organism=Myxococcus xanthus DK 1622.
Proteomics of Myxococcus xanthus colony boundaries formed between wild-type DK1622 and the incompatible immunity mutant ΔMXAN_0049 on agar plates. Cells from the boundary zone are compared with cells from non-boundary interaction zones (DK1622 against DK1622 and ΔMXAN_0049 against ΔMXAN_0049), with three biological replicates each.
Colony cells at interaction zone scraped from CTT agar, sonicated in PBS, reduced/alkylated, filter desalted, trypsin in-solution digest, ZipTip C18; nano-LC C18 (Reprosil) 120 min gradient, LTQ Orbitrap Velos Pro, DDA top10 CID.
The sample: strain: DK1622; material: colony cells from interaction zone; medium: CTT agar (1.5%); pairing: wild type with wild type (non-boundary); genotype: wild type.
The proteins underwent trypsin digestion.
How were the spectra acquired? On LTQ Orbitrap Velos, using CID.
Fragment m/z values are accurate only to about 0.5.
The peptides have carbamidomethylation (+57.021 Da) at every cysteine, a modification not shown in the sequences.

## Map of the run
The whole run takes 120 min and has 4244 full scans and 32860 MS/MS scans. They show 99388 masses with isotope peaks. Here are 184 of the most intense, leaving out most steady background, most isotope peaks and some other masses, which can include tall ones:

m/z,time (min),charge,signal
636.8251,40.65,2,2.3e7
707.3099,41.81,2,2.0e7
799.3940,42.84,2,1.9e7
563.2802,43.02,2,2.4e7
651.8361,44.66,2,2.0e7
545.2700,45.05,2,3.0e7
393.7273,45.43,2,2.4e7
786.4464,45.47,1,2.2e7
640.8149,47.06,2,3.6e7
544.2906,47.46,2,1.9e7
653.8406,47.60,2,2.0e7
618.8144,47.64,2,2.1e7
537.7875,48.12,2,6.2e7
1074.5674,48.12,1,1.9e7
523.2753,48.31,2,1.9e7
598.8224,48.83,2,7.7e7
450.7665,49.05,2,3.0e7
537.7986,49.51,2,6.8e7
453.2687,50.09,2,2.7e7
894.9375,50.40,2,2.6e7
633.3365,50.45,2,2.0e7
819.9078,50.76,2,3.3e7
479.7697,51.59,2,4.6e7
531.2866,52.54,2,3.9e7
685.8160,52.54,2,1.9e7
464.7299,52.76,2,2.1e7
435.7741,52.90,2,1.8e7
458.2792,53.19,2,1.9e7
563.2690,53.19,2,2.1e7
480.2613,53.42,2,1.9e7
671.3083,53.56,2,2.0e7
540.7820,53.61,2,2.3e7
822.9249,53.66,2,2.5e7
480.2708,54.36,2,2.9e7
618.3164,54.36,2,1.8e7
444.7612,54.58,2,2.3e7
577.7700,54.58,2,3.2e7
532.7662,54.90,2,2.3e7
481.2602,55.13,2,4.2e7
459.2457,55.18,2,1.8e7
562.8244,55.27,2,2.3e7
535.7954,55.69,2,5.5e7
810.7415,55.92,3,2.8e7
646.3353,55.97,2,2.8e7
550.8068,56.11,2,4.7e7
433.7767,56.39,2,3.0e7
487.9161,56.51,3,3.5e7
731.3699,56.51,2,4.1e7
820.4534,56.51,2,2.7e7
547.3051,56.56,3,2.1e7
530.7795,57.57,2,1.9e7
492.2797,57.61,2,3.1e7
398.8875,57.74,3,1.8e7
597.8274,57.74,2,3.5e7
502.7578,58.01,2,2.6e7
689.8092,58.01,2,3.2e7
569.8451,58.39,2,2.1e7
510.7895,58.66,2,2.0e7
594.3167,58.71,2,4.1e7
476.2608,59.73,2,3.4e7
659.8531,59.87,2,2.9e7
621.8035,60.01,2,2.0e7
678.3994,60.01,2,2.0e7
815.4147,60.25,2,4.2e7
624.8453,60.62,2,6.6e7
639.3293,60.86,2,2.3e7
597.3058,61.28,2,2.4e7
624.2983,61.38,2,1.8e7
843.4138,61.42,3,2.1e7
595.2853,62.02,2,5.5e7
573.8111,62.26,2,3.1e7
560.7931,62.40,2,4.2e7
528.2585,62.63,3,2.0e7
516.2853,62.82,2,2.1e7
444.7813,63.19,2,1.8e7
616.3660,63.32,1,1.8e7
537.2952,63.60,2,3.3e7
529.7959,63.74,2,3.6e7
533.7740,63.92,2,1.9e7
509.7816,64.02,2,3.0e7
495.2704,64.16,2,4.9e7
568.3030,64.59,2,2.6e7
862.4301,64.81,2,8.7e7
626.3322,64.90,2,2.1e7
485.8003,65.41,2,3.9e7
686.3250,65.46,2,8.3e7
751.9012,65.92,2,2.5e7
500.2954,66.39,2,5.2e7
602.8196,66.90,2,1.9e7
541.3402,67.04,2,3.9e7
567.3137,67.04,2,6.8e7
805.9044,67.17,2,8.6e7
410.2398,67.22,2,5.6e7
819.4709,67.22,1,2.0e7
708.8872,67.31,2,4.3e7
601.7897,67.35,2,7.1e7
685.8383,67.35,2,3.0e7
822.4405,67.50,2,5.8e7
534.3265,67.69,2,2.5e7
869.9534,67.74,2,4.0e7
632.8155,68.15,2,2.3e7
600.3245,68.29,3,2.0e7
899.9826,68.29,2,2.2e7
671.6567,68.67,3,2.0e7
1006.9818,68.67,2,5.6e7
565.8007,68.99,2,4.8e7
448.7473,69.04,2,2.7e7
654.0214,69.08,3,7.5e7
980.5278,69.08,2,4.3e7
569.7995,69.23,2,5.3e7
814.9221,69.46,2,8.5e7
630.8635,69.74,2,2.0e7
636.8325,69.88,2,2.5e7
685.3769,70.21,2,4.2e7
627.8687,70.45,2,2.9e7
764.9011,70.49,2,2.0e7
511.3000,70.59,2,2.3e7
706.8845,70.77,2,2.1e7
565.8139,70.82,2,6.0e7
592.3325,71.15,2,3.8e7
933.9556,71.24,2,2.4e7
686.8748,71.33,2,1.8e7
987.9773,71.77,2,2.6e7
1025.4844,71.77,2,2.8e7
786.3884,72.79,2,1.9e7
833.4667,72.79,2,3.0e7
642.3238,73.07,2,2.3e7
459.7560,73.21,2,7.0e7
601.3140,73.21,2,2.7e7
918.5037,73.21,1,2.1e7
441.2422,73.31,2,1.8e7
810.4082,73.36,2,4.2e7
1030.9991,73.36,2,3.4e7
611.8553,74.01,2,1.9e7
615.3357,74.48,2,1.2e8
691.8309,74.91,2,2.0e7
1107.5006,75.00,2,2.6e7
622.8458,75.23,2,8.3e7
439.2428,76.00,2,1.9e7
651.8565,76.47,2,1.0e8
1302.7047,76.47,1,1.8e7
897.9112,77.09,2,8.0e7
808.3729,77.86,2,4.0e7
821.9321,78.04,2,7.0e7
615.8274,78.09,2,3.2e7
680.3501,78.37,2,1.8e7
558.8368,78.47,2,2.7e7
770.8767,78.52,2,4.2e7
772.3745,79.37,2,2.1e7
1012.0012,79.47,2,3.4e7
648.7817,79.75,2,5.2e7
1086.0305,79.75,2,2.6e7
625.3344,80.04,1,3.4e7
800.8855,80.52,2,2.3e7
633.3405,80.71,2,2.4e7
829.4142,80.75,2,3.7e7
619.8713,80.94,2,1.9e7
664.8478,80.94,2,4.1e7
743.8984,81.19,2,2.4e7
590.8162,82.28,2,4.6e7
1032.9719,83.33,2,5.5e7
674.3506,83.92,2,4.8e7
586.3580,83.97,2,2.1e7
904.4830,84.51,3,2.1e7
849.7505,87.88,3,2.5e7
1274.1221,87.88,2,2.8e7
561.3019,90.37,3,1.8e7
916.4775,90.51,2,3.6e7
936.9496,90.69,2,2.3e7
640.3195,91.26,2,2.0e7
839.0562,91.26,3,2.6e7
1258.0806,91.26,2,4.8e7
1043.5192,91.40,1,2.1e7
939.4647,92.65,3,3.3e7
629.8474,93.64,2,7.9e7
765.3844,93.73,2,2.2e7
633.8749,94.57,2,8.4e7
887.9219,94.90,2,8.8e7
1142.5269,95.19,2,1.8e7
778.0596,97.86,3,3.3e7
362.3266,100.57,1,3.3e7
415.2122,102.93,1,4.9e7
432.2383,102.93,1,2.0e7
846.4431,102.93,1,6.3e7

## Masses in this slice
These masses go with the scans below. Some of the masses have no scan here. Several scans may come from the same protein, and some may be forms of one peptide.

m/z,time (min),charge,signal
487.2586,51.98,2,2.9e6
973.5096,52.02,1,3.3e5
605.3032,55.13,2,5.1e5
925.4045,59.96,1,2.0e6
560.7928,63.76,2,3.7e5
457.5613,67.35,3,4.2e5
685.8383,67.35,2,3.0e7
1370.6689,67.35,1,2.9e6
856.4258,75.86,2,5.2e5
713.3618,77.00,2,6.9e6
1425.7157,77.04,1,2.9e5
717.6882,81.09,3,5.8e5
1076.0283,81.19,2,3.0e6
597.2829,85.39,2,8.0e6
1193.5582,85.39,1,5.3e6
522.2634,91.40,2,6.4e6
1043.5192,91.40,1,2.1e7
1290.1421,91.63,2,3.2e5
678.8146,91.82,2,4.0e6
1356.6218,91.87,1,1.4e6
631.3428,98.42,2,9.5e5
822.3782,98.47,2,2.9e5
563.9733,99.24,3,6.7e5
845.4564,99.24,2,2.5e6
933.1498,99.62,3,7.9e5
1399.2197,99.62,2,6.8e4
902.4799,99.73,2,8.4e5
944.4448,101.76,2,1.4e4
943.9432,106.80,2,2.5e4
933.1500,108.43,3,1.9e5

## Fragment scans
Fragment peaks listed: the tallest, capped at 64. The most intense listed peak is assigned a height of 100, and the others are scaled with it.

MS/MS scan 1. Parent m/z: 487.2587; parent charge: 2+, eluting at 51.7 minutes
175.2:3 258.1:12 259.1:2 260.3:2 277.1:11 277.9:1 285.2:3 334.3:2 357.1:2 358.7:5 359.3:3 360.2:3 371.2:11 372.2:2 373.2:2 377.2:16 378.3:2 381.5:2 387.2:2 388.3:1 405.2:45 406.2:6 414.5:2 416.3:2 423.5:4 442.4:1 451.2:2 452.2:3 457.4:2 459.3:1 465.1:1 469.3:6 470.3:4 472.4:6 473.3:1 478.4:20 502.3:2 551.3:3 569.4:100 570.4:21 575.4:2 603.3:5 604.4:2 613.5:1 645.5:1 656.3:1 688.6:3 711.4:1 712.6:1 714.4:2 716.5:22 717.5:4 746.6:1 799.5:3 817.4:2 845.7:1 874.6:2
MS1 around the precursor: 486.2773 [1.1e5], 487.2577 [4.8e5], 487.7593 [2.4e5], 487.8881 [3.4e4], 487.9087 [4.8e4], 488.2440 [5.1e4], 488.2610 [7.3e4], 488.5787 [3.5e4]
Proposed sequence: AGEFPTPVR, 99%
From: TonB-dependent transporter Oar (oar, P38370)
Fragment annotation:
| m/z | ion |
|---|---|
| 175.2 | y1 |
| 371.2 | y3 |
| 472.4 | y4 |
| 569.4 | y5 |
| 285.2 | y5++ |
| 716.5 | y6 |
| 423.5 | y7++ |
| 258.1 | b3 |
| 405.2 | b4 |
| 502.3 | b5 |
| 603.3 | b6 |
| 799.5 | b8 |
| 551.3 | y5-H2O |
| 387.2 | b4-H2O |
| 377.2 | a4 |
| 575.4 | a6 |
| 478.4 | precursor-H2O++ |
| 372.2 | y3 iso1 |
| 406.2 | b4 iso1 |
| 473.3 | y4 iso1 |
| 570.4 | y5 iso1 |
| 604.4 | b6 iso1 |
| 717.5 | y6 iso1 |

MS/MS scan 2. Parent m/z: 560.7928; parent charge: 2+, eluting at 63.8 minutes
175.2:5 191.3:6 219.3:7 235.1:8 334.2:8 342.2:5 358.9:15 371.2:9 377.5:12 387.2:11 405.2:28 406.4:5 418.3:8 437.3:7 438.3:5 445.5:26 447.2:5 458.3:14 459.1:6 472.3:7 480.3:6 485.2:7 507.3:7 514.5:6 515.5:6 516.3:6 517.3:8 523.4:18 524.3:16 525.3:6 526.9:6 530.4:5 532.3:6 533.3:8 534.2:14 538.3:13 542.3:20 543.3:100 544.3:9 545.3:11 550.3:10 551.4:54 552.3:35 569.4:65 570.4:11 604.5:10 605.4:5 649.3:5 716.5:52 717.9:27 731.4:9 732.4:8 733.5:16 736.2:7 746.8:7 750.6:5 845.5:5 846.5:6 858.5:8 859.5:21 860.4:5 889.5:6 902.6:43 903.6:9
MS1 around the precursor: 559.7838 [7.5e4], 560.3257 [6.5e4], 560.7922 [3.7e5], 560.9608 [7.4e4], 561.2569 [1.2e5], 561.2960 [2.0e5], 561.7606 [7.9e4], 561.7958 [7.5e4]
Compared with scan 1, the neutral mass is about 147.07 Da heavier. The peaks in common include scan 1's y1, y3, y4, y5 and y6. Moved by the same mass, divided by the ion's charge: scan 1's b3 to 405.2 (b4 here), b5 to 649.3 (b6 here), y5++ to 358.9 (y6++ here).
Proposed sequence: FAGEFPTPVR, 99%
From: TonB-dependent transporter Oar (oar, P38370)
Fragment annotation:
| m/z | ion |
|---|---|
| 175.2 | y1 |
| 371.2 | y3 |
| 472.3 | y4 |
| 569.4 | y5 |
| 716.5 | y6 |
| 358.9 | y6++ |
| 845.5 | y7 |
| 902.6 | y8 |
| 405.2 | b4 |
| 649.3 | b6 |
| 387.2 | b4-H2O |
| 534.2 | b5-H2O |
| 191.3 | a2 |
| 551.4 | precursor-H2O++ |
| 570.4 | y5 iso1 |
| 903.6 | y8 iso1 |

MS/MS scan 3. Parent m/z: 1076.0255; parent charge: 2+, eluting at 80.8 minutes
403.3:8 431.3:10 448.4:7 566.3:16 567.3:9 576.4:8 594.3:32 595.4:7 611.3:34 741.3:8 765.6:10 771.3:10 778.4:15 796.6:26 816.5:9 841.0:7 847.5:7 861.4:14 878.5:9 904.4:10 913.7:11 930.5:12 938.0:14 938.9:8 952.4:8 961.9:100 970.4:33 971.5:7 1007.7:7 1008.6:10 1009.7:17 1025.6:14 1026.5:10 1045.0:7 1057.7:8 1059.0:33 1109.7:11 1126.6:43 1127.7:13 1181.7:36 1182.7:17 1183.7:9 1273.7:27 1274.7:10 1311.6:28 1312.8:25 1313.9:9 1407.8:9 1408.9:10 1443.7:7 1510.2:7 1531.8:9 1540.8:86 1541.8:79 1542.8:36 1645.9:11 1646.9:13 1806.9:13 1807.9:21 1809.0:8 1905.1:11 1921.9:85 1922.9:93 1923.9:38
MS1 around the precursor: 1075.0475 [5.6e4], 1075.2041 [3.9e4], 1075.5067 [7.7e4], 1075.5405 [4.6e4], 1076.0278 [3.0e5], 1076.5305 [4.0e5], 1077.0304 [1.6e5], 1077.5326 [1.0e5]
Proposed sequence: LYGNYPGLFRPETGQLDPN, 99%
From: TonB-dependent transporter Oar (oar, P38370)
Fragment annotation:
| m/z | ion |
|---|---|
| 970.4 | y9 |
| 1126.6 | y10 |
| 1273.7 | y11 |
| 1443.7 | y13 |
| 1540.8 | y14 |
| 771.3 | y14++ |
| 938.0 | y17++ |
| 448.4 | b4 |
| 611.3 | b5 |
| 765.6 | b7 |
| 878.5 | b8 |
| 1025.6 | b9 |
| 1181.7 | b10 |
| 1407.8 | b12 |
| 847.5 | b15++ |
| 1806.9 | b16 |
| 1921.9 | b17 |
| 961.9 | b17++ |
| 952.4 | y9-H2O |
| 1109.7 | y10-NH3 |
| 431.3 | b4-NH3 |
| 594.3 | b5-NH3 |
| 861.4 | b8-NH3 |
| 1007.7 | b9-H2O |
| 1008.6 | b9-NH3 |
| 1905.1 | b17-NH3 |
| 595.4 | b5-NH3 iso1 |
| 971.5 | y9 iso1 |
| 1026.5 | b9 iso1 |
| 1127.7 | y10 iso1 |
| 1182.7 | b10 iso1 |
| 1274.7 | y11 iso1 |
| 1408.9 | b12 iso1 |
| 1541.8 | y14 iso1 |
| 1922.9 | b17 iso1 |

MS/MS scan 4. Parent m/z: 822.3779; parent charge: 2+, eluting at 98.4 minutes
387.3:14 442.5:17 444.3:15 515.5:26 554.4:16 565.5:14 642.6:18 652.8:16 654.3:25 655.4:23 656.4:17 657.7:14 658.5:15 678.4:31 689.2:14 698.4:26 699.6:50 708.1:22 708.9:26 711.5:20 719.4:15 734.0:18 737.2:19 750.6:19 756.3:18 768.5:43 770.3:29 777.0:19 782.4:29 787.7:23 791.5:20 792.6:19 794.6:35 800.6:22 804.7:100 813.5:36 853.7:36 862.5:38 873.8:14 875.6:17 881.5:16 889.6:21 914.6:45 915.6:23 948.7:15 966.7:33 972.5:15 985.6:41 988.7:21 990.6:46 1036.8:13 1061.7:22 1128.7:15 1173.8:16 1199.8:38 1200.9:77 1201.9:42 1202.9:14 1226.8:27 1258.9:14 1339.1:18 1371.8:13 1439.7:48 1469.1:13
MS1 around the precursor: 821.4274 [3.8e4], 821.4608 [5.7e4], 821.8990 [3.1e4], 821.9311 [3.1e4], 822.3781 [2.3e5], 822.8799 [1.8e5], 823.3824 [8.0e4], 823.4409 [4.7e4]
Proposed sequence: TFADGWLAQANYTW, 99%
From: TonB-dependent transporter Oar (oar, P38370)
Fragment annotation:
| m/z | ion |
|---|---|
| 654.3 | y5 |
| 782.4 | y6 |
| 853.7 | y7 |
| 966.7 | y8 |
| 678.4 | b6 |
| 791.5 | b7 |
| 862.5 | b8 |
| 990.6 | b9 |
| 1061.7 | b10 |
| 1439.7 | b13 |
| 972.5 | b9-H2O |
| 813.5 | precursor-H2O++ |

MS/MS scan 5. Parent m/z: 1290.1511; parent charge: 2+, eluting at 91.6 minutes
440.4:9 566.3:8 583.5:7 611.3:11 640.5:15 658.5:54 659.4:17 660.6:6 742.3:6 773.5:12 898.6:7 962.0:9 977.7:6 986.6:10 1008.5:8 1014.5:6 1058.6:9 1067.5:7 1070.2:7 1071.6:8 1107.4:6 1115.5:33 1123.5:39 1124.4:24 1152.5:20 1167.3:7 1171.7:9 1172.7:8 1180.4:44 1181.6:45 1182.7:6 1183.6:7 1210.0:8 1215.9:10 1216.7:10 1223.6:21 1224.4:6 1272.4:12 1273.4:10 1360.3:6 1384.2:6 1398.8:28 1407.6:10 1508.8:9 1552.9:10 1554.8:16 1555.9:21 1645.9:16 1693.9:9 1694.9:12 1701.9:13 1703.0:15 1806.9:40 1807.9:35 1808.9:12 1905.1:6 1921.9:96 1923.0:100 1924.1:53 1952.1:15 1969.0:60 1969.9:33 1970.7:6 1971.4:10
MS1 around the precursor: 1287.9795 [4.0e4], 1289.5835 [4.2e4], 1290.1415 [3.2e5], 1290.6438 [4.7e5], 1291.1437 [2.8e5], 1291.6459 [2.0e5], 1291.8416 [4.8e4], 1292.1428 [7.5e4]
Compared with scan 3, the neutral mass is about 428.25 Da heavier. Recurring here: that scan's b5, b10, b12, b16 and b17. Shifted by that mass, divided by the ion's charge: that scan's y9 to 1398.8 (y13 here), y10 to 1554.8 (y14 here), y11 to 1701.9 (y15 here), y14 to 1969.0 (y18 here), y17++ to 1152.5 (y21++ here).
Proposed sequence: LYGNYPGLFRPETGQLDPNILSD, 98%
From: TonB-dependent transporter Oar (oar, P38370)
Fragment annotation:
| m/z | ion |
|---|---|
| 658.5 | y6 |
| 773.5 | y7 |
| 1014.5 | y9 |
| 1071.6 | y10 |
| 1398.8 | y13 |
| 1554.8 | y14 |
| 1701.9 | y15 |
| 1969.0 | y18 |
| 1152.5 | y21++ |
| 611.3 | b5 |
| 1181.6 | b10 |
| 1407.6 | b12 |
| 1508.8 | b13 |
| 1693.9 | b15 |
| 1806.9 | b16 |
| 1921.9 | b17 |
| 1180.4 | b21++ |
| 1223.6 | b22++ |
| 1952.1 | y18-NH3 |
| 1008.5 | b9-NH3 |
| 1905.1 | b17-NH3 |
| 1123.5 | y20++ or b20++ |
| 659.4 | y6 iso1 |
| 1182.7 | b10 iso1 |
| 1694.9 | b15 iso1 |
| 1703.0 | y15 iso1 |
| 1807.9 | b16 iso1 |
| 1923.0 | b17 iso1 |
| 1969.9 | y18 iso1 |

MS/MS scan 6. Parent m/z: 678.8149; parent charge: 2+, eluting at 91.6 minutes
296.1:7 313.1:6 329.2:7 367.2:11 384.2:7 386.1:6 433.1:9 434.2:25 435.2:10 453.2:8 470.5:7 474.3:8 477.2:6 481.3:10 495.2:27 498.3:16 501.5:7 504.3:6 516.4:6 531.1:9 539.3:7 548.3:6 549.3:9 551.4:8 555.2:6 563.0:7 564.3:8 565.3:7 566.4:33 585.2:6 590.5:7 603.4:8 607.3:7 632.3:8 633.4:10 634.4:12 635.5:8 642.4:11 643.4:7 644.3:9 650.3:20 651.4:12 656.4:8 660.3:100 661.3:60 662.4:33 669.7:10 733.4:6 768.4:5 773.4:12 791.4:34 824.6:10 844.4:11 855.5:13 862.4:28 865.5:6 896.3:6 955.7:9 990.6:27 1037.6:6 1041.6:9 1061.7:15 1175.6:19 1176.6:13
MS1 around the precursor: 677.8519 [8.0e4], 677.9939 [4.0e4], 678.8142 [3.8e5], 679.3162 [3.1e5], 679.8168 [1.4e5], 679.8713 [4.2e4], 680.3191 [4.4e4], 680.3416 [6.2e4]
Relative to scan 4, the neutral mass is about 287.13 Da lighter. Recurring here: scan 4's b7, b8, b9 and b10. Moved by the same mass: that scan's y5 to 367.2 (y3 here), y6 to 495.2 (y4 here), y7 to 566.4 (y5 here).
Proposed sequence: TFADGWLAQANY, 99%
From: TonB-dependent transporter Oar (oar, P38370)
Fragment annotation:
| m/z | ion |
|---|---|
| 296.1 | y2 |
| 367.2 | y3 |
| 495.2 | y4 |
| 566.4 | y5 |
| 865.5 | y7 |
| 1037.6 | y9 |
| 791.4 | b7 |
| 862.4 | b8 |
| 990.6 | b9 |
| 1061.7 | b10 |
| 1175.6 | b11 |
| 477.2 | y4-H2O |
| 548.3 | y5-H2O |
| 549.3 | y5-NH3 |
| 474.3 | b5-H2O |
| 660.3 | b6-H2O |
| 773.4 | b7-H2O |
| 844.4 | b8-H2O |
| 650.3 | a6 |
| 669.7 | precursor-H2O++ |
| 1176.6 | b11 iso1 |

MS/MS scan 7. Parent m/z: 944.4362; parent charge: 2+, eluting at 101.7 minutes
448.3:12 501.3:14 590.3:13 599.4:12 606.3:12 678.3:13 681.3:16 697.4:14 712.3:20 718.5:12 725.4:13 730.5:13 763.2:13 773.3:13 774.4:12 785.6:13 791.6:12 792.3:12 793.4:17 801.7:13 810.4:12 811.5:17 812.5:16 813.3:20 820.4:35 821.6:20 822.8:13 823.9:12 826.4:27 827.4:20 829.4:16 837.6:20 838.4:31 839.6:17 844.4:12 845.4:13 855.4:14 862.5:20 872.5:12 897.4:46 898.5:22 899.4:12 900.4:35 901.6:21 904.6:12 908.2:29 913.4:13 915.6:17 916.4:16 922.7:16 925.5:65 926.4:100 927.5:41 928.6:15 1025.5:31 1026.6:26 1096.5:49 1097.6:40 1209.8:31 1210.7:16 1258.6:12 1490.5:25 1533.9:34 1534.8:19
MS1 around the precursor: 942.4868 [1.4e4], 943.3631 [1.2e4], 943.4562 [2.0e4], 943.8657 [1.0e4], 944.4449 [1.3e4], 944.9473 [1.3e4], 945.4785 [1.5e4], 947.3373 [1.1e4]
Against scan 4, this peptide measures about 244.12 Da heavier. Shared peaks include scan 4's b6, b7 and b8.
Proposed sequence: TFADGWLAQAN[Deamidated]YTWSR, 55%; else TFADGWLAQ[Deamidated]ANYTWSR, 40%
From: TonB-dependent transporter Oar (oar, P38370)
Fragment annotation (first sequence):
| m/z | ion |
|---|---|
| 448.3 | y3 |
| 712.3 | y5 |
| 820.4 | y14++ |
| 678.3 | b6 |
| 791.6 | b7 |
| 862.5 | b8 |
| 810.4 | y6-NH3 |
| 844.4 | b8-H2O |

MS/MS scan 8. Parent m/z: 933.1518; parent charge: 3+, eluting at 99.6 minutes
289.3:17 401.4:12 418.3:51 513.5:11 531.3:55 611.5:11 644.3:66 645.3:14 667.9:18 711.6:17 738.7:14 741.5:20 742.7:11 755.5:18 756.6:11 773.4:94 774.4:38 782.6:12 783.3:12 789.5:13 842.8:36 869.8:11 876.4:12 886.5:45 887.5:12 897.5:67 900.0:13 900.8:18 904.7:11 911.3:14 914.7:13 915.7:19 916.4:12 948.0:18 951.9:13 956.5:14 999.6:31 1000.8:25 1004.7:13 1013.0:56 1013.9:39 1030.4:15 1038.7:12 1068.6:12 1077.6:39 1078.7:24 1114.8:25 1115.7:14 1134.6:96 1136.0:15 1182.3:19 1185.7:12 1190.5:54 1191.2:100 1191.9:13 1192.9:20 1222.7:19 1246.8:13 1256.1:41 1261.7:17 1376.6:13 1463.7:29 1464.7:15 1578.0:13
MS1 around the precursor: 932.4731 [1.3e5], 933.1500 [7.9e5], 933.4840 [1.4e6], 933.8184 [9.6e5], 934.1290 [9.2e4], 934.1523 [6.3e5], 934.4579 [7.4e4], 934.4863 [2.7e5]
Proposed sequence: RPETGQLDPNILSDFDLIELLENR, 99%
From: TonB-dependent transporter Oar (oar, P38370)
Fragment annotation:
| m/z | ion |
|---|---|
| 289.3 | y2 |
| 418.3 | y3 |
| 531.3 | y4 |
| 644.3 | y5 |
| 773.4 | y6 |
| 886.5 | y7 |
| 999.6 | y8 |
| 1114.8 | y9 |
| 1261.7 | y10 |
| 1376.6 | y11 |
| 1463.7 | y12 |
| 782.6 | b7 |
| 897.5 | b8 |
| 611.5 | b11++ |
| 667.9 | b12++ |
| 711.6 | b13++ |
| 842.8 | b15++ |
| 900.0 | b16++ |
| 956.5 | b17++ |
| 1013.0 | b18++ |
| 1077.6 | b19++ |
| 1190.5 | b21++ |
| 1068.6 | b19-H2O++ |
| 645.3 | y5 iso1 |
| 774.4 | y6 iso1 |
| 887.5 | y7 iso1 |
| 1000.8 | y8 iso1 |
| 1115.7 | y9 iso1 |
| 1464.7 | y12 iso1 |

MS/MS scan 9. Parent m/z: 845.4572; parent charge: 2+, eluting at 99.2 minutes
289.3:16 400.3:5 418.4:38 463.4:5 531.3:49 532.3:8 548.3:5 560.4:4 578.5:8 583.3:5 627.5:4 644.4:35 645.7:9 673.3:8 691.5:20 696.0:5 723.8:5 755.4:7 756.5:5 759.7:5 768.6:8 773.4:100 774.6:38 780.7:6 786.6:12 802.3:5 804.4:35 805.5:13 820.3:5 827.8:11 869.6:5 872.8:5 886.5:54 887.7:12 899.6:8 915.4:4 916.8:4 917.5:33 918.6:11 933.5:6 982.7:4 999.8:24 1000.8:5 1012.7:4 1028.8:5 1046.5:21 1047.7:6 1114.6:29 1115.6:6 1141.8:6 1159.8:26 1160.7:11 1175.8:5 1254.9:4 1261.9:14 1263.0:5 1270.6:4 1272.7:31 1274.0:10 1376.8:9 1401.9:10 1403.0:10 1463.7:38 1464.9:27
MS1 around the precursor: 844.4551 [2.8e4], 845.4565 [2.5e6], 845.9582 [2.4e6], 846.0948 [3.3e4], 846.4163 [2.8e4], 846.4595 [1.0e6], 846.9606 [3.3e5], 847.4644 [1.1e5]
Against scan 8, this peptide measures about 1107.53 Da lighter. The peaks in common include scan 8's y3, y4, y5, y6, y7, y9, y11 and y12.
Proposed sequence: ILSDFDLIELLENR, 99%
From: TonB-dependent transporter Oar (oar, P38370)
Fragment annotation:
| m/z | ion |
|---|---|
| 289.3 | y2 |
| 418.4 | y3 |
| 531.3 | y4 |
| 644.4 | y5 |
| 773.4 | y6 |
| 886.5 | y7 |
| 1114.6 | y9 |
| 1376.8 | y11 |
| 1463.7 | y12 |
| 691.5 | b6 |
| 804.4 | b7 |
| 917.5 | b8 |
| 1046.5 | b9 |
| 1159.8 | b10 |
| 1272.7 | b11 |
| 1401.9 | b12 |
| 400.3 | y3-H2O |
| 627.5 | y5-NH3 |
| 755.4 | y6-H2O |
| 869.6 | y7-NH3 |
| 982.7 | y8-NH3 |
| 673.3 | b6-H2O |
| 786.6 | b7-H2O |
| 899.6 | b8-H2O |
| 1254.9 | b11-H2O |
| 548.3 | a5 |
| 532.3 | y4 iso1 |
| 774.6 | y6 iso1 |
| 805.5 | b7 iso1 |
| 887.7 | y7 iso1 |
| 918.6 | b8 iso1 |
| 1047.7 | b9 iso1 |
| 1115.6 | y9 iso1 |
| 1160.7 | b10 iso1 |
| 1403.0 | b12 iso1 |
| 1464.9 | y12 iso1 |

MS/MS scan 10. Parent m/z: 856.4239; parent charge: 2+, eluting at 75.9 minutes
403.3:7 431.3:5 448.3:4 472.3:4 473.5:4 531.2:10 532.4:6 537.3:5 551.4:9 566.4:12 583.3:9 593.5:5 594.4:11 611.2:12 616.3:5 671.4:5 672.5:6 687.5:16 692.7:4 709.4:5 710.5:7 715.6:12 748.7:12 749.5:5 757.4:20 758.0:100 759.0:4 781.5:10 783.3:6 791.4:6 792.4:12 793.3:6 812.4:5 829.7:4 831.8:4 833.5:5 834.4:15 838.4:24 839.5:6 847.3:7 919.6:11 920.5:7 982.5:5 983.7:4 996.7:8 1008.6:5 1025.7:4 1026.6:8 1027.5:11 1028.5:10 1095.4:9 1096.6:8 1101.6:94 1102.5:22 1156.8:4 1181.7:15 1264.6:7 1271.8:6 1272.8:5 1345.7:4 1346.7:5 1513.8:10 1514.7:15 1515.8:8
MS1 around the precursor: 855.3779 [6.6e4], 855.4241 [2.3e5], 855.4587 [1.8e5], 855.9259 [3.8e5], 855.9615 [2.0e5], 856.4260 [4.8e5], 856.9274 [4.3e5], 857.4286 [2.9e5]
Against scan 3, the neutral mass is about 439.20 Da lighter. The peaks in common include scan 3's b4, b5 and b10. Shifted by that mass, divided by the ion's charge: scan 3's y9 to 531.2 (y5 here), y10 to 687.5 (y6 here), y11 to 834.4 (y7 here), y14 to 1101.6 (y10 here), y14++ to 551.4 (y10++ here).
Proposed sequence: LYGNYPGLFRPETGQ, 90%
From: TonB-dependent transporter Oar (oar, P38370)
Fragment annotation:
| m/z | ion |
|---|---|
| 531.2 | y5 |
| 687.5 | y6 |
| 834.4 | y7 |
| 1101.6 | y10 |
| 551.4 | y10++ |
| 1264.6 | y11 |
| 448.3 | b4 |
| 611.2 | b5 |
| 1181.7 | b10 |
| 431.3 | b4-NH3 |
| 583.3 | a5 |
| 1102.5 | y10 iso1 |

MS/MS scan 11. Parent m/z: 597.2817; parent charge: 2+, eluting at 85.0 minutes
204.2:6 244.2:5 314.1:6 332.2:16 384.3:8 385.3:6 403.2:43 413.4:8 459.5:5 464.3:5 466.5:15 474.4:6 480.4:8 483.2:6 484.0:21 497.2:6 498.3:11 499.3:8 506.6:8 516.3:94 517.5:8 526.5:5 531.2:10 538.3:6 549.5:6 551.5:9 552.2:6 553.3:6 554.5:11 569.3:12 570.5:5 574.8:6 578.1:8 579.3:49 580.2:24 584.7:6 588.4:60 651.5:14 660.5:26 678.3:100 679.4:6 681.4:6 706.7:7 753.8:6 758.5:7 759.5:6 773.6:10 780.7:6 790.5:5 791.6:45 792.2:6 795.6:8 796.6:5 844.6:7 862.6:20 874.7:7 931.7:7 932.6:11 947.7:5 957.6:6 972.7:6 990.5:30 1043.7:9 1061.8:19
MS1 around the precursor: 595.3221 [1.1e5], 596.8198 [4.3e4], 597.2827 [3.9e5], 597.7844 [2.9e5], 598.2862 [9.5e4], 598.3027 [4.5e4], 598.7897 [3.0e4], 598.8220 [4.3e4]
Against scan 6, this peptide measures about 163.07 Da lighter. Recurring here: scan 6's b7, b8, b9 and b10. Moved by the same mass: that scan's y3 to 204.2 (y2 here), y4 to 332.2 (y3 here), y5 to 403.2 (y4 here).
Proposed sequence: TFADGWLAQAN, 99%
From: TonB-dependent transporter Oar (oar, P38370)
Fragment annotation:
| m/z | ion |
|---|---|
| 204.2 | y2 |
| 332.2 | y3 |
| 403.2 | y4 |
| 516.3 | y5 |
| 678.3 | b6 |
| 791.6 | b7 |
| 862.6 | b8 |
| 990.5 | b9 |
| 1061.8 | b10 |
| 314.1 | y3-H2O |
| 498.3 | y5-H2O |
| 660.5 | b6-H2O |
| 773.6 | b7-H2O |
| 844.6 | b8-H2O |
| 1043.7 | b10-H2O |
| 588.4 | precursor-H2O++ |
| 517.5 | y5 iso1 |
| 679.4 | b6 iso1 |

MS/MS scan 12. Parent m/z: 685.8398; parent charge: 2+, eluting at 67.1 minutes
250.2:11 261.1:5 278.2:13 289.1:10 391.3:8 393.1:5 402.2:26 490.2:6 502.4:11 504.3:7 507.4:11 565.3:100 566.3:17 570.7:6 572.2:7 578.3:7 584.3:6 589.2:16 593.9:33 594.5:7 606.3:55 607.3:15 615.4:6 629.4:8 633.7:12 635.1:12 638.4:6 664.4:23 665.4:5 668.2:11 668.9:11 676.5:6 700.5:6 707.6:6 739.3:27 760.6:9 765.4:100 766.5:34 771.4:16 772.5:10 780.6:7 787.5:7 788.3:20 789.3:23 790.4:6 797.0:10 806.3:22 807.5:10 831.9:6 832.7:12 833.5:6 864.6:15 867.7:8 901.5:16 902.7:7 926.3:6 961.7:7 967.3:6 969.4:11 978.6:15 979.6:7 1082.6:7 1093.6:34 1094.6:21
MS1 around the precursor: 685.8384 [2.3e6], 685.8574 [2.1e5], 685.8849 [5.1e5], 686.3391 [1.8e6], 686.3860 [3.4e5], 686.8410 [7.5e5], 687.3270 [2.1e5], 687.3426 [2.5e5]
Proposed sequence: NYDNVTVYLNR, 99%
From: TonB-dependent transporter Oar (oar, P38370)
Fragment annotation:
| m/z | ion |
|---|---|
| 289.1 | y2 |
| 402.2 | y3 |
| 565.3 | y4 |
| 664.4 | y5 |
| 765.4 | y6 |
| 864.6 | y7 |
| 978.6 | y8 |
| 1093.6 | y9 |
| 278.2 | b2 |
| 393.1 | b3 |
| 606.3 | b5 |
| 806.3 | b7 |
| 969.4 | b8 |
| 1082.6 | b9 |
| 261.1 | b2-NH3 |
| 490.2 | b4-NH3 |
| 589.2 | b5-NH3 |
| 788.3 | b7-H2O |
| 789.3 | b7-NH3 |
| 250.2 | a2 |
| 578.3 | a5 |
| 566.3 | y4 iso1 |
| 607.3 | b5 iso1 |
| 665.4 | y5 iso1 |
| 766.5 | y6 iso1 |
| 790.4 | b7-NH3 iso1 |
| 807.5 | b7 iso1 |
| 979.6 | y8 iso1 |
| 1094.6 | y9 iso1 |

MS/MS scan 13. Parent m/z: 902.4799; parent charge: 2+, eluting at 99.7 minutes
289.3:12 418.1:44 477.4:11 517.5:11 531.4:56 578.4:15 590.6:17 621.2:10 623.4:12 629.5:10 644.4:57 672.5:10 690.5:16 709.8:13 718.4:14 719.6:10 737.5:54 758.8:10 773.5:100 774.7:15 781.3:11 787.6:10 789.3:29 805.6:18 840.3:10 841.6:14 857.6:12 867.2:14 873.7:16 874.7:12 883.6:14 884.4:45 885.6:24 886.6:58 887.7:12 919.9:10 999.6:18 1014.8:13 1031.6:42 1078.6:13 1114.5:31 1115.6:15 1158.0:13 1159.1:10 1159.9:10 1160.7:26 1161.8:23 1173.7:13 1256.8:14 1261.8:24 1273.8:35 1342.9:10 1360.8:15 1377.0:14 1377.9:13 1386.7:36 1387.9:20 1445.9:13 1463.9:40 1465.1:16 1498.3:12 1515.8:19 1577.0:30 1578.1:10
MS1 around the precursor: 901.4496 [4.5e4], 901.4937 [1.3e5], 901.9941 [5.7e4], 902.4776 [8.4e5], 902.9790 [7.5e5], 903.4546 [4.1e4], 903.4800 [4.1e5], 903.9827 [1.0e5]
Against scan 9, this peptide measures about 114.05 Da heavier. The peaks in common include that scan's y3, y4, y5, y6, y7, y9, y11 and y12. Shifted by that mass: that scan's b6 to 805.6 (b7 here), b8 to 1031.6 (b9 here), b9 to 1160.7 (b10 here), b10 to 1273.8 (b11 here), b11 to 1386.7 (b12 here).
Proposed sequence: NILSDFDLIELLENR, 99%
From: TonB-dependent transporter Oar (oar, P38370)
Fragment annotation:
| m/z | ion |
|---|---|
| 289.3 | y2 |
| 418.1 | y3 |
| 531.4 | y4 |
| 644.4 | y5 |
| 773.5 | y6 |
| 886.6 | y7 |
| 999.6 | y8 |
| 1114.5 | y9 |
| 1261.8 | y10 |
| 1377.0 | y11 |
| 1463.9 | y12 |
| 1577.0 | y13 |
| 789.3 | y13++ |
| 690.5 | b6 |
| 805.6 | b7 |
| 1031.6 | b9 |
| 1160.7 | b10 |
| 1273.8 | b11 |
| 1386.7 | b12 |
| 1515.8 | b13 |
| 1445.9 | y12-H2O |
| 672.5 | b6-H2O |
| 1256.8 | b11-NH3 |
| 887.7 | y7 iso1 |
| 1115.6 | y9 iso1 |
| 1161.8 | b10 iso1 |
| 1377.9 | y11 iso1 |
| 1387.9 | b12 iso1 |
| 1465.1 | y12 iso1 |
| 1578.1 | y13 iso1 |

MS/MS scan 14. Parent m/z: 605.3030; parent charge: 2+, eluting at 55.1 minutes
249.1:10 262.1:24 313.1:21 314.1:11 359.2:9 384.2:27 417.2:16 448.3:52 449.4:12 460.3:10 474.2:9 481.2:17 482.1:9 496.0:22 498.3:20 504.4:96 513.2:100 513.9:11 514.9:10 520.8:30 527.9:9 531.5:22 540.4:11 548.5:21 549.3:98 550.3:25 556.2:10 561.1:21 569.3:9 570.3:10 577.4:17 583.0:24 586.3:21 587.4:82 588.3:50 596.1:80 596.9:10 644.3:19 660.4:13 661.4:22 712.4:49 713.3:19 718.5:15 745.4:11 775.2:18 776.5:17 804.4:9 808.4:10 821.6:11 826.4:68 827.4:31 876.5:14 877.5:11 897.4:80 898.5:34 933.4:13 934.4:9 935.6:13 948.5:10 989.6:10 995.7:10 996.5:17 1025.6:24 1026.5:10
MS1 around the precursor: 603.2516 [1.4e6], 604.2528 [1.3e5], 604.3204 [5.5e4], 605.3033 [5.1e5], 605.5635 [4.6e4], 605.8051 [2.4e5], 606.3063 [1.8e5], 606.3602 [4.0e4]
Proposed sequence: LAQANYTWSR, 99%
From: TonB-dependent transporter Oar (oar, P38370)
Fragment annotation:
| m/z | ion |
|---|---|
| 262.1 | y2 |
| 448.3 | y3 |
| 549.3 | y4 |
| 712.4 | y5 |
| 826.4 | y6 |
| 897.4 | y7 |
| 1025.6 | y8 |
| 513.2 | y8++ |
| 313.1 | b3 |
| 384.2 | b4 |
| 498.3 | b5 |
| 661.4 | b6 |
| 948.5 | b8 |
| 808.4 | y6-H2O |
| 481.2 | b5-NH3 |
| 644.3 | b6-NH3 |
| 596.1 | precursor-H2O++ |
| 550.3 | y4 iso1 |
| 713.3 | y5 iso1 |
| 827.4 | y6 iso1 |
| 898.5 | y7 iso1 |
| 1026.5 | y8 iso1 |

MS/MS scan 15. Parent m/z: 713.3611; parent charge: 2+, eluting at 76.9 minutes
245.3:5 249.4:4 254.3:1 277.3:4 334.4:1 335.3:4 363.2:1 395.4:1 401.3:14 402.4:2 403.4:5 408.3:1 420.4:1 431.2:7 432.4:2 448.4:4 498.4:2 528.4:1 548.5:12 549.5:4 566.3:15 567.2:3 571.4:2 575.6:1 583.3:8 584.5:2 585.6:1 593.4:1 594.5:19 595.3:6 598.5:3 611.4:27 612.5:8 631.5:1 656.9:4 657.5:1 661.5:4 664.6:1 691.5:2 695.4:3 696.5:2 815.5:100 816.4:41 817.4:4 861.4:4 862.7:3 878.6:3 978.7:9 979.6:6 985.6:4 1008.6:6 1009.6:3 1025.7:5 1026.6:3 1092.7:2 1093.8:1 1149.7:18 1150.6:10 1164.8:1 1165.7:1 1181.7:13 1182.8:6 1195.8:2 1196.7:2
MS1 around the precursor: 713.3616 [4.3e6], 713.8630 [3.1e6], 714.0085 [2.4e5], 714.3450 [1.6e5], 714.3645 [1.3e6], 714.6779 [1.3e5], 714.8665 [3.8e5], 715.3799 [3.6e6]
Against scan 10, this peptide measures about 286.13 Da lighter. The peaks in common include that scan's b4, b5 and b10. Moved by the same mass: that scan's y5 to 245.3 (y2 here), y6 to 401.3 (y3 here), y7 to 548.5 (y4 here), y10 to 815.5 (y7 here), y11 to 978.7 (y8 here).
Proposed sequence: LYGNYPGLFRPE, 99%
From: TonB-dependent transporter Oar (oar, P38370)
Fragment annotation:
| m/z | ion |
|---|---|
| 245.3 | y2 |
| 401.3 | y3 |
| 548.5 | y4 |
| 661.5 | y5 |
| 815.5 | y7 |
| 978.7 | y8 |
| 1092.7 | y9 |
| 1149.7 | y10 |
| 277.3 | b2 |
| 448.4 | b4 |
| 611.4 | b5 |
| 878.6 | b8 |
| 1025.7 | b9 |
| 1181.7 | b10 |
| 431.2 | b4-NH3 |
| 594.5 | b5-NH3 |
| 691.5 | b6-NH3 |
| 861.4 | b8-NH3 |
| 1008.6 | b9-NH3 |
| 249.4 | a2 |
| 402.4 | y3 iso1 |
| 432.4 | b4-NH3 iso1 |
| 549.5 | y4 iso1 |
| 612.5 | b5 iso1 |
| 816.4 | y7 iso1 |
| 979.6 | y8 iso1 |
| 1009.6 | b9-NH3 iso1 |
| 1026.6 | b9 iso1 |
| 1093.8 | y9 iso1 |
| 1150.6 | y10 iso1 |
| 1182.8 | b10 iso1 |

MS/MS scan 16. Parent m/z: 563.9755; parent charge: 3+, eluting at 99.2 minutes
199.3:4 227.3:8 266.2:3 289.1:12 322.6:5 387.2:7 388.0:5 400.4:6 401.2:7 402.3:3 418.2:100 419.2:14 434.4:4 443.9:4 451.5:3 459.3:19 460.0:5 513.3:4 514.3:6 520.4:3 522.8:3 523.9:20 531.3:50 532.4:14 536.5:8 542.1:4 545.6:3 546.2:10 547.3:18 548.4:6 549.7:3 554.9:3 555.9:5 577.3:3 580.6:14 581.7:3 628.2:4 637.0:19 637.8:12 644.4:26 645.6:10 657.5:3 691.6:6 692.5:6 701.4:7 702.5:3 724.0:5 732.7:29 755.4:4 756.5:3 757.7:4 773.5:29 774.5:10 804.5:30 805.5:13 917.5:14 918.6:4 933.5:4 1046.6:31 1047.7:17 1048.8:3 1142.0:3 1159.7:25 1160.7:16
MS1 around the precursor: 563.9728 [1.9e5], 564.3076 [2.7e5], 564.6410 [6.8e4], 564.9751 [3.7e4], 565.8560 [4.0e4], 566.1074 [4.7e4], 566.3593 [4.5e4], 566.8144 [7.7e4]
The same neutral mass as scan 9, at another charge and at about the same time. Shared peaks include scan 9's b8, b9, b10, y2, y3, y4, y5 and y6.
Proposed sequence: ILSDFDLIELLENR, 99%
From: TonB-dependent transporter Oar (oar, P38370)
Fragment annotation:
| m/z | ion |
|---|---|
| 289.1 | y2 |
| 418.2 | y3 |
| 531.3 | y4 |
| 266.2 | y4++ |
| 644.4 | y5 |
| 773.5 | y6 |
| 387.2 | y6++ |
| 443.9 | y7++ |
| 732.7 | y12++ |
| 227.3 | b2 |
| 804.5 | b7 |
| 917.5 | b8 |
| 459.3 | b8++ |
| 1046.6 | b9 |
| 523.9 | b9++ |
| 1159.7 | b10 |
| 580.6 | b10++ |
| 637.0 | b11++ |
| 513.3 | y4-H2O |
| 514.3 | y4-NH3 |
| 755.4 | y6-H2O |
| 692.5 | b12-H2O++ |
| 199.3 | a2 |
| 419.2 | y3 iso1 |
| 532.4 | y4 iso1 |
| 645.6 | y5 iso1 |
| 774.5 | y6 iso1 |
| 805.5 | b7 iso1 |
| 918.6 | b8 iso1 |
| 1047.7 | b9 iso1 |
| 1160.7 | b10 iso1 |

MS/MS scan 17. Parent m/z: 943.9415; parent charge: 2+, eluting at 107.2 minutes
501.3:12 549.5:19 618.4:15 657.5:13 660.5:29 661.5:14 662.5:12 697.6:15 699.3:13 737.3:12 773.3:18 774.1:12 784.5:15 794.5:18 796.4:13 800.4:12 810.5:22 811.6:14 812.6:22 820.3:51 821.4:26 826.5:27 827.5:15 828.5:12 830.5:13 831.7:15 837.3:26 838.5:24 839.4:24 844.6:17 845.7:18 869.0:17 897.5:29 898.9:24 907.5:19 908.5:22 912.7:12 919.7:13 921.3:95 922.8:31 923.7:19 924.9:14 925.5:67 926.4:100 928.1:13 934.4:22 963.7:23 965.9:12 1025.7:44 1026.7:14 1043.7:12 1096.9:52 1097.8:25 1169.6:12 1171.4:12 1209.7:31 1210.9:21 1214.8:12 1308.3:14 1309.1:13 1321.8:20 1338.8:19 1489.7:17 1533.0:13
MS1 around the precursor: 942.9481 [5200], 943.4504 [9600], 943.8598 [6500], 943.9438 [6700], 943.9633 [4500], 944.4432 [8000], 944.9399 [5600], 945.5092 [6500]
Relative to scan 4, this peptide measures about 243.13 Da heavier. Moved by the same mass: that scan's y5 to 897.5 (y7 here), y6 to 1025.7 (y8 here), y7 to 1096.9 (y9 here), y8 to 1209.7 (y10 here).
Proposed sequence: TFADGWLAQANYTWSR, 99%
From: TonB-dependent transporter Oar (oar, P38370)
Fragment annotation:
| m/z | ion |
|---|---|
| 549.5 | y4 |
| 826.5 | y6 |
| 897.5 | y7 |
| 1025.7 | y8 |
| 1096.9 | y9 |
| 1209.7 | y10 |
| 784.5 | y13++ |
| 820.3 | y14++ |
| 1338.8 | b12 |
| 660.5 | b6-H2O |
| 844.6 | b8-H2O |
| 1043.7 | b10-H2O |
| 661.5 | b6-H2O iso1 |
| 827.5 | y6 iso1 |
| 1026.7 | y8 iso1 |
| 1097.8 | y9 iso1 |
| 1210.9 | y10 iso1 |

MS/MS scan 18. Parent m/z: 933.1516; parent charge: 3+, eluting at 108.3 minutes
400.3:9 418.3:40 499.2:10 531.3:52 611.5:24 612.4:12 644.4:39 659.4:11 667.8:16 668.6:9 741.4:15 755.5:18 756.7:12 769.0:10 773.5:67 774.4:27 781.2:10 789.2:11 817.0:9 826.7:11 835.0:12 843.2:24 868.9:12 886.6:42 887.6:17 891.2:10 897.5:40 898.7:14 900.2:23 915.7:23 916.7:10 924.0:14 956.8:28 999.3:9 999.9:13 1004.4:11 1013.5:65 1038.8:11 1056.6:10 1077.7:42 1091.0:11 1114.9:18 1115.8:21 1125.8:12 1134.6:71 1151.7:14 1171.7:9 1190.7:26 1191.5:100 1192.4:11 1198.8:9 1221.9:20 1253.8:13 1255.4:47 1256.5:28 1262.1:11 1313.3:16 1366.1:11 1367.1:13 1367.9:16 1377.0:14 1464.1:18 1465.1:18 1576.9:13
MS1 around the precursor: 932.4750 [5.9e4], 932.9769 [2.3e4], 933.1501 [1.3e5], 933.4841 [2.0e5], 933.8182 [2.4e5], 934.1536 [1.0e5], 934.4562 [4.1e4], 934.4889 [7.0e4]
The same precursor as scan 8, but 9 min later. The peaks in common include scan 8's b18++, b19++, b21++, y3, y4, y5, y6 and y7.
Proposed sequence: RPETGQLDPNILSDFDLIELLENR, 99%
From: TonB-dependent transporter Oar (oar, P38370)
Fragment annotation:
| m/z | ion |
|---|---|
| 418.3 | y3 |
| 531.3 | y4 |
| 644.4 | y5 |
| 773.5 | y6 |
| 886.6 | y7 |
| 1576.9 | y13 |
| 789.2 | y13++ |
| 897.5 | b8 |
| 611.5 | b11++ |
| 667.8 | b12++ |
| 769.0 | b14++ |
| 900.2 | b16++ |
| 956.8 | b17++ |
| 1013.5 | b18++ |
| 1077.7 | b19++ |
| 1190.7 | b21++ |
| 1255.4 | b22++ |
| 400.3 | y3-H2O |
| 755.5 | y6-H2O |
| 891.2 | b16-H2O++ |
| 774.4 | y6 iso1 |
| 887.6 | y7 iso1 |
| 898.7 | b8 iso1 |

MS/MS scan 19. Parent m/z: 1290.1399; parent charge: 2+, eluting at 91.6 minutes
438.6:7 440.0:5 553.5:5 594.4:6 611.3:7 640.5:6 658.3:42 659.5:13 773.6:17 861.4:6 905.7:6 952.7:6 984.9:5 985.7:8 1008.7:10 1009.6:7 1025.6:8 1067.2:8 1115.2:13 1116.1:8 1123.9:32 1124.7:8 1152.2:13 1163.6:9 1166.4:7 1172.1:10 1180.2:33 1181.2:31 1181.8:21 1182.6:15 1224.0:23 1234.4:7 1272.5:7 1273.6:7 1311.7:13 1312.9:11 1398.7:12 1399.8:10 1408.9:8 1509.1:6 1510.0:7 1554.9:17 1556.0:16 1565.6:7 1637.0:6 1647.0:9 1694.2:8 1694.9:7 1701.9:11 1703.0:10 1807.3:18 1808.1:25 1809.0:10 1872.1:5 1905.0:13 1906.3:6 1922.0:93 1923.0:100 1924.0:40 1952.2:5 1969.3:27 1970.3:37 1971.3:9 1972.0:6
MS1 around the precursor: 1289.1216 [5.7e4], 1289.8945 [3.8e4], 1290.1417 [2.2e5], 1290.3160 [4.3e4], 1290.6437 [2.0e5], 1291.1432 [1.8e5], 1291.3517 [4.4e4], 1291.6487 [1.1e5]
Same precursor as scan 5 and at about the same time. Shared peaks include scan 5's b22++, y6, y7, y13, y14, y15, y18 and y21++.
Proposed sequence: LYGNYPGLFRPETGQLDPNILSD, 99%
From: TonB-dependent transporter Oar (oar, P38370)
Fragment annotation:
| m/z | ion |
|---|---|
| 658.3 | y6 |
| 773.6 | y7 |
| 1398.7 | y13 |
| 1554.9 | y14 |
| 1701.9 | y15 |
| 1872.1 | y17 |
| 1969.3 | y18 |
| 1152.2 | y21++ |
| 611.3 | b5 |
| 1025.6 | b9 |
| 1181.8 | b10 |
| 1509.1 | b13 |
| 1565.6 | b14 |
| 1922.0 | b17 |
| 1180.2 | b21++ |
| 1224.0 | b22++ |
| 640.5 | y6-H2O |
| 1952.2 | y18-NH3 |
| 594.4 | b5-NH3 |
| 861.4 | b8-NH3 |
| 1008.7 | b9-NH3 |
| 1163.6 | b10-H2O |
| 1905.0 | b17-NH3 |
| 1123.9 | y20++ or b20++ |
| 659.5 | y6 iso1 |
| 1009.6 | b9-NH3 iso1 |
| 1182.6 | b10 iso1 |
| 1399.8 | y13 iso1 |
| 1510.0 | b13 iso1 |
| 1556.0 | y14 iso1 |
| 1703.0 | y15 iso1 |
| 1923.0 | b17 iso1 |
| 1970.3 | y18 iso1 |

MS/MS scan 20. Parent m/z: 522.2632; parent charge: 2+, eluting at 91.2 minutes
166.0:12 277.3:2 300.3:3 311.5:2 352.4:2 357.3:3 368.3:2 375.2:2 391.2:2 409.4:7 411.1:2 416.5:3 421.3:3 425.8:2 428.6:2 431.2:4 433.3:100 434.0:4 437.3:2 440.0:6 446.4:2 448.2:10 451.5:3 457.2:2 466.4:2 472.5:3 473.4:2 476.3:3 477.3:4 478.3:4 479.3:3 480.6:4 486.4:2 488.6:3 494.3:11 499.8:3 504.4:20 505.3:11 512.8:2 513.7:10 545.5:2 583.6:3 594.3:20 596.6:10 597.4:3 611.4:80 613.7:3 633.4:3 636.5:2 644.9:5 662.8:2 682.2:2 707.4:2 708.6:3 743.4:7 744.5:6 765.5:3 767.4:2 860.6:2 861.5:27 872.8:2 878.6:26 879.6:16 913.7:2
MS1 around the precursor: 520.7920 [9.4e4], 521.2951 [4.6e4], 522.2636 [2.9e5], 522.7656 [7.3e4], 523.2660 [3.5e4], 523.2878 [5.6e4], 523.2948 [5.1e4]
Relative to scan 15, this peptide measures about 382.20 Da lighter. The peaks in common include scan 15's b4, b5 and b8. Shifted by that mass: that scan's y4 to 166.0 (y1 here), y7 to 433.3 (y4 here), y8 to 596.6 (y5 here).
Proposed sequence: LYGNYPGLF, 99%
From: TonB-dependent transporter Oar (oar, P38370)
Fragment annotation:
| m/z | ion |
|---|---|
| 166.0 | y1 |
| 433.3 | y4 |
| 596.6 | y5 |
| 448.2 | b4 |
| 611.4 | b5 |
| 765.5 | b7 |
| 878.6 | b8 |
| 431.2 | b4-NH3 |
| 594.3 | b5-NH3 |
| 860.6 | b8-H2O |
| 861.5 | b8-NH3 |
| 597.4 | y5 iso1 |
| 879.6 | b8 iso1 |

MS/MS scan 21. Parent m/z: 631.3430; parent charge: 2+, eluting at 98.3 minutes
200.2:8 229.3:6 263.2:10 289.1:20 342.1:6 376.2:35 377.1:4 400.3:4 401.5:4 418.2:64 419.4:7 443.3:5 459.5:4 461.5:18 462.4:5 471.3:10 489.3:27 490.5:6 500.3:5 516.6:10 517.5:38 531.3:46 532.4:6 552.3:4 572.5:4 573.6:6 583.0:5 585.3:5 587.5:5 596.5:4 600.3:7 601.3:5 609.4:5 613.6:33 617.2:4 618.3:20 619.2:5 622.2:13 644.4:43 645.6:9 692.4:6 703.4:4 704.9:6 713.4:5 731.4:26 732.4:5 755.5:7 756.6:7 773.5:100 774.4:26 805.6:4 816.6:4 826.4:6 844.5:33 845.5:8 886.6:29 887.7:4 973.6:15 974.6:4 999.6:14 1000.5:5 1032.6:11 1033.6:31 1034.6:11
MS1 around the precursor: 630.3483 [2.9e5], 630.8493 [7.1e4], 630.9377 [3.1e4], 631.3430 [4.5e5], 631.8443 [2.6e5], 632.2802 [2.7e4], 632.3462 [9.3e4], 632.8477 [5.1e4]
Against scan 9, the neutral mass is about 428.23 Da lighter. Shared peaks include scan 9's y2, y3, y4, y5, y6 and y7. Shifted by that mass: scan 9's b6 to 263.2 (b2 here), b7 to 376.2 (b3 here), b8 to 489.3 (b4 here), b9 to 618.3 (b5 here), b10 to 731.4 (b6 here).
Proposed sequence: FDLIELLENR, 99%
From: TonB-dependent transporter Oar (oar, P38370)
Fragment annotation:
| m/z | ion |
|---|---|
| 289.1 | y2 |
| 418.2 | y3 |
| 531.3 | y4 |
| 644.4 | y5 |
| 773.5 | y6 |
| 886.6 | y7 |
| 999.6 | y8 |
| 500.3 | y8++ |
| 263.2 | b2 |
| 376.2 | b3 |
| 489.3 | b4 |
| 618.3 | b5 |
| 731.4 | b6 |
| 844.5 | b7 |
| 973.6 | b8 |
| 400.3 | y3-H2O |
| 755.5 | y6-H2O |
| 471.3 | b4-H2O |
| 600.3 | b5-H2O |
| 713.4 | b6-H2O |
| 826.4 | b7-H2O |
| 703.4 | a6 |
| 622.2 | precursor-H2O++ |
| 377.1 | b3 iso1 |
| 419.4 | y3 iso1 |
| 532.4 | y4 iso1 |
| 619.2 | b5 iso1 |
| 645.6 | y5 iso1 |
| 732.4 | b6 iso1 |
| 774.4 | y6 iso1 |
| 845.5 | b7 iso1 |
| 887.7 | y7 iso1 |
| 974.6 | b8 iso1 |
| 1000.5 | y8 iso1 |

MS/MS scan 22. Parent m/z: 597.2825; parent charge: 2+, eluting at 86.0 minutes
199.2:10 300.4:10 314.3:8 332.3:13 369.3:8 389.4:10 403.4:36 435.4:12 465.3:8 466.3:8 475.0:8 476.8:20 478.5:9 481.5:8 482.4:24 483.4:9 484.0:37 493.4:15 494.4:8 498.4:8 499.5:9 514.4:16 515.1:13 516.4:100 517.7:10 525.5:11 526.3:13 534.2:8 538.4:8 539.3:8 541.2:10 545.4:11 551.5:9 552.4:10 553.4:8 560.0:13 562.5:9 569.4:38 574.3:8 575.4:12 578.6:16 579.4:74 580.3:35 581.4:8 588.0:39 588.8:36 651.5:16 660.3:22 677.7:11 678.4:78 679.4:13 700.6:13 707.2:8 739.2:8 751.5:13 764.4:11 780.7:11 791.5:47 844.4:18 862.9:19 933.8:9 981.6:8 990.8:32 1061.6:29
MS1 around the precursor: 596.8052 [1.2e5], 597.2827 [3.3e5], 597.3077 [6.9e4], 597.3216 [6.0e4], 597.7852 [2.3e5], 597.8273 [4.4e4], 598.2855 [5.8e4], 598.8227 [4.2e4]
The same precursor as scan 11. Recurring here: that scan's b6, b7, b9, b10, y3, y4 and y5.
Proposed sequence: TFADGWLAQAN, 99%
From: TonB-dependent transporter Oar (oar, P38370)
Fragment annotation:
| m/z | ion |
|---|---|
| 332.3 | y3 |
| 403.4 | y4 |
| 516.4 | y5 |
| 435.4 | b4 |
| 678.4 | b6 |
| 791.5 | b7 |
| 990.8 | b9 |
| 1061.6 | b10 |
| 314.3 | y3-H2O |
| 498.4 | y5-H2O |
| 660.3 | b6-H2O |
| 588.0 | precursor-H2O++ |
| 679.4 | b6 iso1 |

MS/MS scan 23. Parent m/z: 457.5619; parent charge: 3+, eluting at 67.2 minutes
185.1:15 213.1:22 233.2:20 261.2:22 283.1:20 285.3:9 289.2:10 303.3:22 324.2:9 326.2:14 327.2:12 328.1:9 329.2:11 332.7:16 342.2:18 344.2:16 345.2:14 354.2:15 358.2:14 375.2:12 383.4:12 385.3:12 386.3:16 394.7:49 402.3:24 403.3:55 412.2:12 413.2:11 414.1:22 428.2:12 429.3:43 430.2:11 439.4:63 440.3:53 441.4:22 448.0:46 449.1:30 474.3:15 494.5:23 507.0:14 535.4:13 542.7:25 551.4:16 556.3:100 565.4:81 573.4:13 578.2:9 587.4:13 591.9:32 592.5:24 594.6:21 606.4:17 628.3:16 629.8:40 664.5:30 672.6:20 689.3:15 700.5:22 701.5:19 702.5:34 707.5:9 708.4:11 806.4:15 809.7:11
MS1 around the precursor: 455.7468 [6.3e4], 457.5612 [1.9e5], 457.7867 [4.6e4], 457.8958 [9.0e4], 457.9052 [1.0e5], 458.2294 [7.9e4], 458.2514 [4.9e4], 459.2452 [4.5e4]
Same neutral mass as scan 12, at another charge and at about the same time. The peaks in common include that scan's b5, b7, y2, y3, y4 and y5.
Proposed sequence: NYDNVTVYLNR, 99%
From: TonB-dependent transporter Oar (oar, P38370)
Fragment annotation:
| m/z | ion |
|---|---|
| 289.2 | y2 |
| 402.3 | y3 |
| 565.4 | y4 |
| 664.5 | y5 |
| 332.7 | y5++ |
| 383.4 | y6++ |
| 606.4 | b5 |
| 354.2 | b6++ |
| 806.4 | b7 |
| 394.7 | b7-H2O++ |

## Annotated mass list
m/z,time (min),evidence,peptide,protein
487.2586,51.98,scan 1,AGEFPTPVR,oar
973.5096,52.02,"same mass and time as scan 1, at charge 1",AGEFPTPVR,oar
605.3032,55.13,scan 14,LAQANYTWSR,oar
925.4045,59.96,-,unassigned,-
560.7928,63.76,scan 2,FAGEFPTPVR,oar
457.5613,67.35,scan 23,NYDNVTVYLNR,oar
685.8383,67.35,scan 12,NYDNVTVYLNR,oar
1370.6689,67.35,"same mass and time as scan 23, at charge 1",NYDNVTVYLNR,oar
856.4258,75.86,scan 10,LYGNYPGLFRPETGQ,oar
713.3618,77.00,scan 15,LYGNYPGLFRPE,oar
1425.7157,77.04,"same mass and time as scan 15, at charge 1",LYGNYPGLFRPE,oar
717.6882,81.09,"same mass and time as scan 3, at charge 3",LYGNYPGLFRPETGQLDPN,oar
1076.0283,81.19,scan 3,LYGNYPGLFRPETGQLDPN,oar
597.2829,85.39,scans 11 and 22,TFADGWLAQAN,oar
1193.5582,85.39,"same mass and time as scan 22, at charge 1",TFADGWLAQAN,oar
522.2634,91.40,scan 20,LYGNYPGLF,oar
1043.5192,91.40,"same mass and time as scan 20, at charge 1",LYGNYPGLF,oar
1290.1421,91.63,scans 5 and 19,LYGNYPGLFRPETGQLDPNILSD,oar
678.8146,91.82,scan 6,TFADGWLAQANY,oar
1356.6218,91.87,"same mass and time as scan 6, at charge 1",TFADGWLAQANY,oar
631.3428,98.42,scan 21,FDLIELLENR,oar
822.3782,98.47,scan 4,TFADGWLAQANYTW,oar
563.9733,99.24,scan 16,ILSDFDLIELLENR,oar
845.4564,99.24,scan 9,ILSDFDLIELLENR,oar
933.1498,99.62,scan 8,RPETGQLDPNILSDFDLIELLENR,oar
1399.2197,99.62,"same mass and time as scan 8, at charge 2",RPETGQLDPNILSDFDLIELLENR,oar
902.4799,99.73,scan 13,NILSDFDLIELLENR,oar
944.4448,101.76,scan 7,TFADGWLAQAN[Deamidated]YTWSR (site uncertain),oar
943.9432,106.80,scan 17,TFADGWLAQANYTWSR,oar
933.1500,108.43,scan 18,RPETGQLDPNILSDFDLIELLENR,oar

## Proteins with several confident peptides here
- Scans 1, 2, 3, 4, 5, 6, 7, 8, 9, 10, 11, 12, 13, 14, 15, 16, 17, 18, 19, 20, 21, 22 and 23: 17 peptides of TonB-dependent transporter Oar (oar, P38370). These scans cover residues 815-884 of its 1061 residues.